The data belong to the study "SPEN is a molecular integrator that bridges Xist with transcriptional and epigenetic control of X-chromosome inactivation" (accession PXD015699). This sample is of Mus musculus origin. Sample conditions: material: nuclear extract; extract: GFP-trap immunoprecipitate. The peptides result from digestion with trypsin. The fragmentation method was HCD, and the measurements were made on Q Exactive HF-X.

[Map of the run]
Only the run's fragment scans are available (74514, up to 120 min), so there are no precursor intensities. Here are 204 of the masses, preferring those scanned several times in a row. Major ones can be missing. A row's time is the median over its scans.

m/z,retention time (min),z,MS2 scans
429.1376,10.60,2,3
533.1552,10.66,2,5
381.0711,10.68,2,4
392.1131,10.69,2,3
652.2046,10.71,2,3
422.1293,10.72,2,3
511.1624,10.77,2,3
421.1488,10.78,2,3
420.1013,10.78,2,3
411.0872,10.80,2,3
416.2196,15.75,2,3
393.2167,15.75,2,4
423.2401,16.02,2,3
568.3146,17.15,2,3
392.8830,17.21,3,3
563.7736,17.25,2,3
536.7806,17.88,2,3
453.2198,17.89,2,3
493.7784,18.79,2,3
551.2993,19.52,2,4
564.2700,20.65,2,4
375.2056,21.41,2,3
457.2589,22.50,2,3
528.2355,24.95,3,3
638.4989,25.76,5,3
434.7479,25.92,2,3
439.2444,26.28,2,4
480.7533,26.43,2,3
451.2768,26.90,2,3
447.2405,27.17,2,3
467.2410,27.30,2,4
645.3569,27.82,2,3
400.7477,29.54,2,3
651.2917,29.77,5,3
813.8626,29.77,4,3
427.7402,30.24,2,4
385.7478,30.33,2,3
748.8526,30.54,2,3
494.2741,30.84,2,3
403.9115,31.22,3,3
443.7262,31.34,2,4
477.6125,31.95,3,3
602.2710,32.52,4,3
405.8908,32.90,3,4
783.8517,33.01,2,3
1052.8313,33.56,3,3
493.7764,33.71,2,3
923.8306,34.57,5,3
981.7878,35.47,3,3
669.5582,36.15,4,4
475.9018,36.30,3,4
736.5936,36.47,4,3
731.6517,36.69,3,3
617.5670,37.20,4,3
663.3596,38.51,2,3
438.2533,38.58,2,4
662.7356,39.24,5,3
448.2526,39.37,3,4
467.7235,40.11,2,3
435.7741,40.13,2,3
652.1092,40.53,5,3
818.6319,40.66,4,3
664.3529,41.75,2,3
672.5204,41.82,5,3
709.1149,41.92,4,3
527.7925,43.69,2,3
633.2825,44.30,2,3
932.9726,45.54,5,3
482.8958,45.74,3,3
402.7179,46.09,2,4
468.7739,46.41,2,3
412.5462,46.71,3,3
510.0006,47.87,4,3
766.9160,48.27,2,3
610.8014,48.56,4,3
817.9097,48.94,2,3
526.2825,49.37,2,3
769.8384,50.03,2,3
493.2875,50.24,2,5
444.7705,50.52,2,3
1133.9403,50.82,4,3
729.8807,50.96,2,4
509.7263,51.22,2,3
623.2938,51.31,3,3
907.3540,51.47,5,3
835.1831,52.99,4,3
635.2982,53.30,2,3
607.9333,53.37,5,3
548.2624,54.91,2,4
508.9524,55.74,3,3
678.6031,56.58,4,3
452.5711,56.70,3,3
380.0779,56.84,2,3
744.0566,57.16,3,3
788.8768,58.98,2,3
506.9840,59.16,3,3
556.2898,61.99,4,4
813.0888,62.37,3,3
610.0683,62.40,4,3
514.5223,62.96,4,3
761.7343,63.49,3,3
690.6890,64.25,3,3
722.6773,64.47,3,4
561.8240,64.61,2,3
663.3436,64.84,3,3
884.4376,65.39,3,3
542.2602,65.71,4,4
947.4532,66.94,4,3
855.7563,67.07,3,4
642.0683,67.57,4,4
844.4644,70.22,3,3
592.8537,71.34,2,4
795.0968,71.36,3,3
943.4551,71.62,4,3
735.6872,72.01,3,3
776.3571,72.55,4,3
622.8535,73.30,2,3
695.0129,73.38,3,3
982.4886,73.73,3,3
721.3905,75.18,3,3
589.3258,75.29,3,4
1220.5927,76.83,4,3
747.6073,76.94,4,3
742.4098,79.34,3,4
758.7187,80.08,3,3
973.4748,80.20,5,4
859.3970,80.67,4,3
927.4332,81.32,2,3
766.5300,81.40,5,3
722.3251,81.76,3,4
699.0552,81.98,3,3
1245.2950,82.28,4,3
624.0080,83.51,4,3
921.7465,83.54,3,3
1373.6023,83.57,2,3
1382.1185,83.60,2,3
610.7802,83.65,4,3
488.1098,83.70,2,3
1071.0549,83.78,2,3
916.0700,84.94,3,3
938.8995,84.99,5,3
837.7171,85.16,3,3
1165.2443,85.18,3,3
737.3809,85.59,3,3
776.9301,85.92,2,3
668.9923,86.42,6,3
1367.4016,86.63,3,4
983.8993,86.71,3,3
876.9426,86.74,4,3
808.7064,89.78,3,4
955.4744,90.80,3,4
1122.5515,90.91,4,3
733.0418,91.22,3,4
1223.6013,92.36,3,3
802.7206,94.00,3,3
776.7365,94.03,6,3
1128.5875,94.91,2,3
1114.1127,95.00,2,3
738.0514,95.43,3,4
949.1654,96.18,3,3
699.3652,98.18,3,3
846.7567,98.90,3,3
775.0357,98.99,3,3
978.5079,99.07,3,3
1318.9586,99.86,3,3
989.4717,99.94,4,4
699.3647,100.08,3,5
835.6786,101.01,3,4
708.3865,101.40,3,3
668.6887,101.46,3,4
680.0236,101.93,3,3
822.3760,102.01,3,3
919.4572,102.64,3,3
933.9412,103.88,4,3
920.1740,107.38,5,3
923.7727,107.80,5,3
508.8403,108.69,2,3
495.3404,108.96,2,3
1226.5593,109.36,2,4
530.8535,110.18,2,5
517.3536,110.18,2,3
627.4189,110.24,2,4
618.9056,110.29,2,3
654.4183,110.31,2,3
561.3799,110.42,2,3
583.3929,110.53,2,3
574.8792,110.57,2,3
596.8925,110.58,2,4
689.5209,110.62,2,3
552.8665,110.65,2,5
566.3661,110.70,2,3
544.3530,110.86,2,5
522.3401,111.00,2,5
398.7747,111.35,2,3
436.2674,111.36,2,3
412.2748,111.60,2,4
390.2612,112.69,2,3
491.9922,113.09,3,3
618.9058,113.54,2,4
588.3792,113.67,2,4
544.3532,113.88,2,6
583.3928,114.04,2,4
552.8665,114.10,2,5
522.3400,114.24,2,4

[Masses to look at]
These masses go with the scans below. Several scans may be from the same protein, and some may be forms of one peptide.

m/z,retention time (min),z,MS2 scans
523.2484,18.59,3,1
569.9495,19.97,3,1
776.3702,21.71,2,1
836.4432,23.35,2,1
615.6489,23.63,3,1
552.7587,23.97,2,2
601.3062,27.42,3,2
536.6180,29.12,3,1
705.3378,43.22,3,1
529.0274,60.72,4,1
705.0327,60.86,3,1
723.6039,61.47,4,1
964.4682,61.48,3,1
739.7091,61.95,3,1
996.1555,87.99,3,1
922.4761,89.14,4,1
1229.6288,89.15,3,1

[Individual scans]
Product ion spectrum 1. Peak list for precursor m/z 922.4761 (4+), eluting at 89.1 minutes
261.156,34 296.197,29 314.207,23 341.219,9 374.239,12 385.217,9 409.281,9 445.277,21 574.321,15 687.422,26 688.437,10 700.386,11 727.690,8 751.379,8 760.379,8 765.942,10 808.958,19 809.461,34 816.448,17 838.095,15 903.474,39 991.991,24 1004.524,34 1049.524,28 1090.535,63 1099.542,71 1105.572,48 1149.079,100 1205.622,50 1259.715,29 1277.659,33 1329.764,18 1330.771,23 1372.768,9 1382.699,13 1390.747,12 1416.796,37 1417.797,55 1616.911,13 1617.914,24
Suggested sequence: RLDQVEQELNELRETEGGTVLTATTSELEAINK (prob. 90%)
Protein: Structural maintenance of chromosomes protein 3 (Smc3, Q9CW03)
Fragment matches: 1149.079 [b20^2+] | 1099.542 [b19^2+] | 1090.535 [b19-H2O^2+] | 1205.622 [b21^2+] | 1105.572 [y10] | 903.474 [y8] | 1004.524 [y9] | 261.156 [y2] | 1277.659 [y12] | 991.991 [b16^2+] | 445.277 [y4] | 816.448 [y7] | 574.321 [y5] | 1390.747 [y13] | 374.239 [y3] | 385.217 [b3]
Probable co-eluting peptide: ILSISADIETIGEILKK (2+), giving 314.207 [b3] | 700.386 [b7] | 1329.764 [y12] | 1416.796 [y13] | 1616.911 [y15]

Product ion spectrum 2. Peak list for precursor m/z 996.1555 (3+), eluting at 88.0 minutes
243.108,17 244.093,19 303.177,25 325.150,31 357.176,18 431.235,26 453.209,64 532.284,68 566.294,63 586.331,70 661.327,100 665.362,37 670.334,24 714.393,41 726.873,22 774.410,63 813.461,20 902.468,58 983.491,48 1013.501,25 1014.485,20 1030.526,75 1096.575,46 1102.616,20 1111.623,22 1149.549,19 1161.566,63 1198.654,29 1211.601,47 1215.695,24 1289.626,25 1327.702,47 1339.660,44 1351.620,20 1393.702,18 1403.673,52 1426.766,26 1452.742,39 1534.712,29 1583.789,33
Suggested sequence: NIERINNEIDQLMNQMQQIETQQR (prob. 99%)
Protein: Structural maintenance of chromosomes protein 3 (Smc3, Q9CW03)
Fragment matches: 661.327 [y5] | 1030.526 [y8] | 532.284 [y4] | 1161.566 [y9] | 774.410 [y6] | 902.468 [y7] | 1403.673 [y11] | 983.491 [b8] | 1211.601 [b10] | 1096.575 [b9] | 1339.660 [b11] | 1452.742 [b12] | 1583.789 [b13] | 1534.712 [y12] | 431.235 [y3] | 1289.626 [y10] | 303.177 [y2] | 1013.501 [y8-NH3] | 670.334 [b11^2+] | 726.873 [b12^2+] | 244.093 [int NE] | 357.176 [b3] | 243.108 [int NQ]

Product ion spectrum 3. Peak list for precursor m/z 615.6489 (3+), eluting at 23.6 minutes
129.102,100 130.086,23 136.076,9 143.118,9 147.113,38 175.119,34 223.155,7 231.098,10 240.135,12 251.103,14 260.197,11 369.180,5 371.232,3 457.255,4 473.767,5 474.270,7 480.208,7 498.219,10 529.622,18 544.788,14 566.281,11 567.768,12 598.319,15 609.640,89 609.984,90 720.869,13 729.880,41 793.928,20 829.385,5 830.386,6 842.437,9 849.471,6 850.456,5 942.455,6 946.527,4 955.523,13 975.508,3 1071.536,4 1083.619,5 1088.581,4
Suggested sequence: EEKEQLSAERQEQIK (prob. 90%)
Protein: Structural maintenance of chromosomes protein 3 (Smc3, Q9CW03)
Fragment matches: 129.102 [y1-H2O] | 609.640 [precursor-H2O^3+] | 729.880 [y12^2+] | 147.113 [y1] | 130.086 [y1-NH3] | 793.928 [y13^2+] | 529.622 [y13^3+] | 544.788 [y9^2+] | 720.869 [y12-H2O^2+] | 260.197 [y2] | 231.098 [a2] | 498.219 [b4-H2O] | 369.180 [b3-H2O] | 1071.536 [y9-NH3] | 371.232 [y3-NH3]

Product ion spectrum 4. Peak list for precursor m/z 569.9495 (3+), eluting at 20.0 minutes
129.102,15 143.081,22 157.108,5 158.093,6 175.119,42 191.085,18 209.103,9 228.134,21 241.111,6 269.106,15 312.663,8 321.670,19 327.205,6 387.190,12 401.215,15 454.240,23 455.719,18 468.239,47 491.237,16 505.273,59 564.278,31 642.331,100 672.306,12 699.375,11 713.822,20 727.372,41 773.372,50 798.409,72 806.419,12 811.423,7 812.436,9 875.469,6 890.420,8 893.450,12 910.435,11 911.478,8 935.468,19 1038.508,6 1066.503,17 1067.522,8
Suggested sequence: RALEQEAHMHSTAAR (prob. 90%)
Protein: Nuclear receptor co-repressor 1 (Ncor1, Q3UV08)
Fragment matches: 642.331 [y6] | 798.409 [b7] | 505.273 [y5] | 773.372 [y7] | 468.239 [b8^2+] | 175.119 [y1] | 727.372 [b6] | 564.278 [precursor-NH3^3+] | 143.081 [int AA] | 321.670 [y6^2+] | 935.468 [b8] | 455.719 [y8^2+] | 1066.503 [b9] | 491.237 [y9^2+] | 269.106 [int HM] | 401.215 [y4-NH3] | 387.190 [y7^2+] | 699.375 [a6] | 910.435 [y8] | 209.103 [int AH] | 312.663 [y6-H2O^2+] | 241.111 [int HM-CO] | 1038.508 [a9] | 158.093 [y1-NH3] | 157.108 [y1-H2O]

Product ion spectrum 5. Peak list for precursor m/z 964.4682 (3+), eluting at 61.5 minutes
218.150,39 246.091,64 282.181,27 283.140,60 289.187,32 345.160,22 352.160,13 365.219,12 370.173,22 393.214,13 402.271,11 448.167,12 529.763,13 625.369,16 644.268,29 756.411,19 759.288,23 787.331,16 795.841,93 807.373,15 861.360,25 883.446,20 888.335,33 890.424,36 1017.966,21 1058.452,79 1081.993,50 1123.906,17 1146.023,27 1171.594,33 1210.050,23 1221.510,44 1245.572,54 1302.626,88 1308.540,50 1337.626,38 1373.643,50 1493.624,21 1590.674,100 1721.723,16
Suggested sequence: DELQSERNYLWREENAEQQALAAK (prob. 90%)
Protein: Structural maintenance of chromosomes protein 3 (Smc3, Q9CW03)
Fragment matches: 1245.572 [b20^2+] | 1081.993 [b17^2+] | 218.150 [y2] | 1337.626 [b22^2+] | 289.187 [y3] | 1146.023 [b18^2+] | 1210.050 [b19^2+] | 365.219 [y7^2+] | 402.271 [y4]
Probable co-eluting peptide: MNVCVSKQPAIMPGQSYGLEDGSCSYK (3+), giving 246.091 [b2] | 345.160 [b3] | 448.167 [b4] | 644.268 [y6] | 890.424 [b8] | 1058.452 [y10] | 1171.594 [b11] | 1221.510 [y11] | 1308.540 [y12] | 1493.624 [y14] | 1590.674 [y15] | 1721.723 [y16]

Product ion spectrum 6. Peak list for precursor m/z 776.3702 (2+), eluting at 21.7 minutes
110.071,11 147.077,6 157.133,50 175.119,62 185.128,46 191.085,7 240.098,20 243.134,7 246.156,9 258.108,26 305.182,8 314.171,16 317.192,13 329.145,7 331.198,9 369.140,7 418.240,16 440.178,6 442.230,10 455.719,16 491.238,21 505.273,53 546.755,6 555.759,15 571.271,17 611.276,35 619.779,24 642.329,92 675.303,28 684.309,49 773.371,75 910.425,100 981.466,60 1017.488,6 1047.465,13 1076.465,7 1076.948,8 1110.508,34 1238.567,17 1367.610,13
Against scan 4, the neutral mass is about 156.10 Da lighter. Shared peaks include that scan's y1, y5, y6, y7, y8^2+ and y9^2+. Moved by the same mass: scan 4's b6 to 571.271 (b5 here).
Suggested sequence: ALEQEAHMHSTAAR (prob. 99%)
Protein: Nuclear receptor co-repressor 1 (Ncor1, Q3UV08)
Fragment matches: 642.329 [y6] | 773.371 [y7] | 175.119 [y1] | 981.466 [y9] | 505.273 [y5] | 157.133 [a2] | 684.309 [y12^2+] | 185.128 [b2] | 611.276 [y11-NH3^2+] | 1110.508 [y10] | 675.303 [y12-H2O^2+] | 258.108 [int EQ] | 491.238 [y9^2+] | 240.098 [int EQ-H2O] | 571.271 [b5] | 1238.567 [y11] | 455.719 [y8^2+] | 418.240 [y4] | 314.171 [b3] | 555.759 [y10^2+] | 1047.465 [b9] | 1367.610 [y12] | 317.192 [y3] | 110.071 [H immonium] | 442.230 [b4] | 246.156 [y2] | 329.145 [int QEA] | 243.134 [int LE] | 546.755 [y10-H2O^2+]

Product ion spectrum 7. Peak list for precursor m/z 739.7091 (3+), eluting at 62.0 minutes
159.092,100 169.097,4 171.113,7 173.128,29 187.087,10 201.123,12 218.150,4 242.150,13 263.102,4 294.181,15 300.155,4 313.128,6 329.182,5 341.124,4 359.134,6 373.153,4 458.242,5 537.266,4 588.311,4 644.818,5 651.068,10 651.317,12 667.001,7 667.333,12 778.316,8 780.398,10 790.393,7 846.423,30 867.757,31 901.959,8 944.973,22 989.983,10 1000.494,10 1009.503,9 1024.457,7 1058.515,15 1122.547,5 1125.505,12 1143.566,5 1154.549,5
Suggested sequence: SLQSLEASLHAMESTRESLK (prob. 60%)
Protein: Structural maintenance of chromosomes protein 3 (Smc3, Q9CW03), if the peptide is right
Fragment matches: 173.128 [a2] | 944.973 [y17^2+] | 201.123 [b2] | 1000.494 [y18-NH3^2+] | 780.398 [y14^2+] | 329.182 [b3] | 644.818 [y11^2+]

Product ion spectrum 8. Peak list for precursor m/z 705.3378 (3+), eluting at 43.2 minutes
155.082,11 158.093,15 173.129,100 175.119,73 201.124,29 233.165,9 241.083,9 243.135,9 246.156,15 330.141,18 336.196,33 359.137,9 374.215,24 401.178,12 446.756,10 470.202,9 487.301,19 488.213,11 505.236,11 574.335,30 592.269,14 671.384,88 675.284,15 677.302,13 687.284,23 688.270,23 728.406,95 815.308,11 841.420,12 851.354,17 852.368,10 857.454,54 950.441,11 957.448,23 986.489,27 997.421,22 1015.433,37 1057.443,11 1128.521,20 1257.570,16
Suggested sequence: SLSTEDHSSALEEGPSLQAR (prob. 99%)
Protein: DNA annealing helicase and endonuclease ZRANB3 (Zranb3, Q6NZP1)
Fragment matches: 173.129 [a2] | 728.406 [y7] | 671.384 [y6] | 175.119 [y1] | 857.454 [y8] | 1015.433 [b10] | 336.196 [y6^2+] | 574.335 [y5] | 201.124 [b2] | 986.489 [y9] | 374.215 [y3] | 957.448 [y18^2+] | 997.421 [b10-H2O] | 1128.521 [b11] | 487.301 [y4] | 1257.570 [b12] | 246.156 [y2] | 158.093 [y1-NH3] | 155.082 [int GP] | 243.135 [int LE]

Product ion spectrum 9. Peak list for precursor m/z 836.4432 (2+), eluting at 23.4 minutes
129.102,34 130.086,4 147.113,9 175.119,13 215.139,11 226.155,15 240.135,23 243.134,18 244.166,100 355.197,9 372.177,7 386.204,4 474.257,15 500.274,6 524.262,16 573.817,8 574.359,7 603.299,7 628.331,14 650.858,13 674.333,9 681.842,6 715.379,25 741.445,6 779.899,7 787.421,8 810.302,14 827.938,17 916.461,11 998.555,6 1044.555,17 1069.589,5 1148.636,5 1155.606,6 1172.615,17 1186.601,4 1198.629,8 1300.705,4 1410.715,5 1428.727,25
Suggested sequence: IEEKQKELAETEPK (prob. 99%)
Protein: Structural maintenance of chromosomes protein 3 (Smc3, Q9CW03)
Fragment matches: 244.166 [y2] | 129.102 [y1-H2O] | 715.379 [y12^2+] | 1428.727 [b12] | 243.134 [b2] | 827.938 [precursor-NH3^2+] | 1044.555 [y9] | 1172.615 [y10] | 226.155 [y2-H2O] | 474.257 [y4] | 628.331 [b5] | 650.858 [y11^2+] | 916.461 [y8] | 215.139 [a2] | 355.197 [y3-H2O] | 147.113 [y1] | 674.333 [y6] | 787.421 [y7] | 1198.629 [b10] | 372.177 [b3] | 779.899 [y13^2+] | 603.299 [y5] | 998.555 [b8] | 500.274 [b4] | 1410.715 [b12-H2O] | 1069.589 [b9] | 1300.705 [y11] | 386.204 [int EKQ] | 130.086 [y1-NH3]

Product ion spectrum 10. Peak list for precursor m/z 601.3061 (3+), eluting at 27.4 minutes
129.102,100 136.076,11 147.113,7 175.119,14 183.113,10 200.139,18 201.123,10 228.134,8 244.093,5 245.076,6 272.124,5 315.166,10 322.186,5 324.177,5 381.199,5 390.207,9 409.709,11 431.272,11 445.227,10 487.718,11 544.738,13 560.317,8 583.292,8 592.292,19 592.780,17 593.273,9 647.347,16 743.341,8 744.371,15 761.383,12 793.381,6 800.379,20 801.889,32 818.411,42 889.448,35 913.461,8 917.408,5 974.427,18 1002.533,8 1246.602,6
Suggested sequence: AKDLQDELAGNSEQRK (prob. 99%)
Protein: Structural maintenance of chromosomes protein 3 (Smc3, Q9CW03)
Fragment matches: 129.102 [y1-H2O] | 818.411 [y7] | 889.448 [y8] | 801.889 [y14^2+] | 800.379 [b7] | 200.139 [b2] | 647.347 [y5] | 744.371 [y13^2+] | 761.383 [y6] | 409.709 [y7^2+] | 431.272 [y3] | 445.227 [y8^2+] | 315.166 [b3] | 183.113 [b2-NH3] | 1002.533 [y9] | 913.461 [b8] | 560.317 [y4] | 147.113 [y1] | 245.076 [int DE] | 793.381 [y14-NH3^2+] | 1246.602 [y11] | 381.199 [y6^2+] | 244.093 [int QD] | 324.177 [y5^2+]

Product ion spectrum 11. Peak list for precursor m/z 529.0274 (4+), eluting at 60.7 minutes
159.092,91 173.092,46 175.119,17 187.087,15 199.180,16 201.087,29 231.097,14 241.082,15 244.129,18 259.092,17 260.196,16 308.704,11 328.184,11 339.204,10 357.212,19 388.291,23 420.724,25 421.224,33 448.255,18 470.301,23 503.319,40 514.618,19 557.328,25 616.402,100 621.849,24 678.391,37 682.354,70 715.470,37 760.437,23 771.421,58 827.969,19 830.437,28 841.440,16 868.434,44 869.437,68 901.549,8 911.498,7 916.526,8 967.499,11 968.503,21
Suggested sequence: AEEELGELEAKLNENLRR (prob. 90%)
Protein: Structural maintenance of chromosomes protein 3 (Smc3, Q9CW03)
Fragment matches: 771.421 [y13^2+] | 173.092 [a2] | 678.391 [y11^2+] | 201.087 [b2] | 557.328 [y9^2+] | 621.849 [y10^2+] | 514.618 [y13^3+] | 827.969 [y14^2+] | 175.119 [y1]

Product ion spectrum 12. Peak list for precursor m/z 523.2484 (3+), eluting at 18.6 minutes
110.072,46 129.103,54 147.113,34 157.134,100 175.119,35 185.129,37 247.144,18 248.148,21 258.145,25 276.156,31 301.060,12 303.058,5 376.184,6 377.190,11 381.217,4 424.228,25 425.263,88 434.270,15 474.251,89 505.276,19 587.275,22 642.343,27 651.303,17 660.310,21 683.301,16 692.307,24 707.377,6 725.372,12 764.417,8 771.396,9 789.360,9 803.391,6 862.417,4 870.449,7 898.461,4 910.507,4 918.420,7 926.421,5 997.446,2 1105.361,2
Against scan 6, the neutral mass is about 16.00 Da heavier. Recurring here: scan 6's b2, y1, y5 and y6. Shifted by that mass, divided by the ion's charge: scan 6's y7 to 789.360, y9 to 997.446, y12^2+ to 692.307.
Suggested sequence: ALEQEAHM(+15.99)HSTAAR (prob. 90%)
Protein: Nuclear receptor co-repressor 1 (Ncor1, Q3UV08)
Fragment matches: 157.134 [a2] | 110.072 [H immonium] | 185.129 [b2] | 175.119 [y1] | 642.343 [y6] | 692.307 [y12^2+] | 660.310 [y12-CH4SO^2+] | 505.276 [y5] | 683.301 [y12-H2O^2+] | 725.372 [y7-CH4SO] | 789.360 [y7] | 926.421 [b8] | 997.446 [y9]

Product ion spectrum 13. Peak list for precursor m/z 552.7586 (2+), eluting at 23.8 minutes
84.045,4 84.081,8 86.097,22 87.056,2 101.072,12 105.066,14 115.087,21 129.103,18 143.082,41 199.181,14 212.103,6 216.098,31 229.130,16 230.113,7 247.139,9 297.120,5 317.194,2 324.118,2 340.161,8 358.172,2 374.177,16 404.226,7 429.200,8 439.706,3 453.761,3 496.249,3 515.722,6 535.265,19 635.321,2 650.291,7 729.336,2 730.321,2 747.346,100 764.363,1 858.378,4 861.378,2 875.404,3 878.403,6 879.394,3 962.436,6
Suggested sequence: AASQPDMSAAR (prob. 99%)
Protein: Nuclear receptor co-repressor 1 (Ncor1, Q3UV08)
Fragment matches: 747.346 [y7] | 143.082 [b2] | 216.098 [int SQ] | 115.087 [a2] | 535.265 [y5] | 374.177 [y7^2+] | 229.130 [y2-NH3] | 101.072 [Q immonium] | 429.200 [y8-H2O^2+] | 340.161 [b4-H2O] | 404.226 [y4] | 650.291 [y6] | 230.113 [b3] | 962.436 [y9] | 212.103 [b3-H2O] | 84.045 [Q-NH3 immonium] | 858.378 [y8-NH3] | 875.404 [y8] | 317.194 [y3] | 358.172 [b4] | 730.321 [y7-NH3] | 729.336 [y7-H2O]

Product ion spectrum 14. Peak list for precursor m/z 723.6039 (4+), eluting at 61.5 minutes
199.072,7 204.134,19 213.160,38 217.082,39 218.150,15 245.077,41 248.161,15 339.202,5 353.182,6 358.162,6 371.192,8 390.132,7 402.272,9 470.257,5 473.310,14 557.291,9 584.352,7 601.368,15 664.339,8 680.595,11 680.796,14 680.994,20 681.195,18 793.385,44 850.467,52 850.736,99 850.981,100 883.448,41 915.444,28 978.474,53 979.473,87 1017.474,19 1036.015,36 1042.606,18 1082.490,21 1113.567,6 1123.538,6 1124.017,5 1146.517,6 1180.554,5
Suggested sequence: DELQSERNYLWREENAEQQALAAK (prob. 90%)
Protein: Structural maintenance of chromosomes protein 3 (Smc3, Q9CW03)
Fragment matches: 245.077 [b2] | 217.082 [a2] | 1017.474 [b16^2+] | 218.150 [y2] | 601.368 [y6] | 473.310 [y5] | 402.272 [y4] | 358.162 [b3]

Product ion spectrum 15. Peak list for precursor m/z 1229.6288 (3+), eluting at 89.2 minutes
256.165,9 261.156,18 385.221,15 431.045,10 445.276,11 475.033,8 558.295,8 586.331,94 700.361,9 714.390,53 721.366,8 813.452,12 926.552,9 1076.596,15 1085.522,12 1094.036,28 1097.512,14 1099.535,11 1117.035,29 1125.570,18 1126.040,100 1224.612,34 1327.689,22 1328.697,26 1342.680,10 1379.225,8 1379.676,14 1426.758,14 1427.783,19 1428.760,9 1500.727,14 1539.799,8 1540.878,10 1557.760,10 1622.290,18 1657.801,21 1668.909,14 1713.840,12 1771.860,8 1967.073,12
Same neutral mass as scan 1, at another charge and at about the same time. Recurring here: that scan's b3, b19^2+, y2 and y4.
Suggested sequence: RLDQVEQELNELRETEGGTVLTATTSELEAINK (prob. 60%)
Protein: Structural maintenance of chromosomes protein 3 (Smc3, Q9CW03), if the peptide is right
Fragment matches: 261.156 [y2] | 385.221 [b3] | 1500.727 [b27^2+] | 1713.840 [b31^2+] | 445.276 [y4] | 1099.535 [b19^2+]

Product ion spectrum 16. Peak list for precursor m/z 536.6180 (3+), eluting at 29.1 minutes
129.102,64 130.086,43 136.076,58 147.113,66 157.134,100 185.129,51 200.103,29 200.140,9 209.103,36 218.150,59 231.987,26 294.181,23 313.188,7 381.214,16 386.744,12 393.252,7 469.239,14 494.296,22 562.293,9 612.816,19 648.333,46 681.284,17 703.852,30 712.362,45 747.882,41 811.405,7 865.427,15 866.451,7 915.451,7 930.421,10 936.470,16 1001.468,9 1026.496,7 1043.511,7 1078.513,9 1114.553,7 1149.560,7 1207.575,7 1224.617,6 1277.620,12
Suggested sequence: LAQATQERTDLYAK (prob. 99%)
Protein: Structural maintenance of chromosomes protein 3 (Smc3, Q9CW03)
Fragment matches: 157.134 [a2] | 147.113 [y1] | 129.102 [y1-H2O] | 218.150 [y2] | 136.076 [Y immonium] | 185.129 [b2] | 648.333 [y11^2+] | 712.362 [y12^2+] | 130.086 [y1-NH3] | 747.882 [y13^2+] | 703.852 [y12-NH3^2+] | 200.103 [int AQ] | 494.296 [y4] | 612.816 [y10^2+] | 381.214 [y3] | 200.140 [y2-H2O] | 562.293 [y9^2+] | 313.188 [b3] | 1114.553 [b10] | 1224.617 [y10]

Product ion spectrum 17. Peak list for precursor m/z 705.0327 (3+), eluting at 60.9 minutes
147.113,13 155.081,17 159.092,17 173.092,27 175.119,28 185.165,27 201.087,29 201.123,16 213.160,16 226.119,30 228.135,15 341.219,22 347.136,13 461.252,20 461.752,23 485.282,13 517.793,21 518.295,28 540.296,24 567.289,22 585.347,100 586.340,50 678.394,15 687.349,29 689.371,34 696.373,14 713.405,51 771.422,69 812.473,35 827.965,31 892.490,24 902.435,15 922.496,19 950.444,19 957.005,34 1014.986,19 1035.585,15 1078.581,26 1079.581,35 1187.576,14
Same neutral mass as scan 11, in a different charge state and at about the same time. Recurring here: that scan's b2, y1, y11^2+, y13^2+ and y14^2+.
Suggested sequence: AEEELGELEAKLNENLRR (prob. 90%)
Protein: Structural maintenance of chromosomes protein 3 (Smc3, Q9CW03)
Fragment matches: 771.422 [y13^2+] | 957.005 [y16^2+] | 827.965 [y14^2+] | 201.087 [b2] | 175.119 [y1] | 173.092 [a2] | 892.490 [y15^2+] | 678.394 [y11^2+]

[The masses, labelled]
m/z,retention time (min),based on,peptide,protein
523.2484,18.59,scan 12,ALEQEAHM(+15.99)HSTAAR,Ncor1
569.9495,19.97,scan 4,RALEQEAHMHSTAAR,Ncor1
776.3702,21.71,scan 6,ALEQEAHMHSTAAR,Ncor1
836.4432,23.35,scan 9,IEEKQKELAETEPK,Smc3
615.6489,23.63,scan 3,EEKEQLSAERQEQIK,Smc3
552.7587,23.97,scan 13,AASQPDMSAAR,Ncor1
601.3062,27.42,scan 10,AKDLQDELAGNSEQRK,Smc3
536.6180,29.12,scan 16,LAQATQERTDLYAK,Smc3
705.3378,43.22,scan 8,SLSTEDHSSALEEGPSLQAR,Zranb3
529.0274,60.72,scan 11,AEEELGELEAKLNENLRR,Smc3
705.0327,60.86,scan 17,AEEELGELEAKLNENLRR,Smc3
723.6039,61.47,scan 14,DELQSERNYLWREENAEQQALAAK,Smc3
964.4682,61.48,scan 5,DELQSERNYLWREENAEQQALAAK,Smc3
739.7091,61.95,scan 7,SLQSLEASLHAMESTRESLK (uncertain),"Smc3, if the peptide is right"
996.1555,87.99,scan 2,NIERINNEIDQLMNQMQQIETQQR,Smc3
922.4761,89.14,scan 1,RLDQVEQELNELRETEGGTVLTATTSELEAINK,Smc3
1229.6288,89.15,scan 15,RLDQVEQELNELRETEGGTVLTATTSELEAINK (uncertain),"Smc3, if the peptide is right"

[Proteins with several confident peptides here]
- Scans 1, 2, 3, 5, 9, 10, 11, 14, 16 and 17: 8 peptides of Structural maintenance of chromosomes protein 3 (Smc3, Q9CW03). These scans cover residues 286-300, 309-324, 337-350, 365-378, 463-486, 685-726 and 839-871 of its 1217 residues. Scans 7 and 15 may belong here too.
- Scans 4, 6, 12 and 13: 3 peptides of Nuclear receptor co-repressor 1 (Ncor1, Q3UV08). These scans cover residues 622-636 and 651-661 of its 993 residues.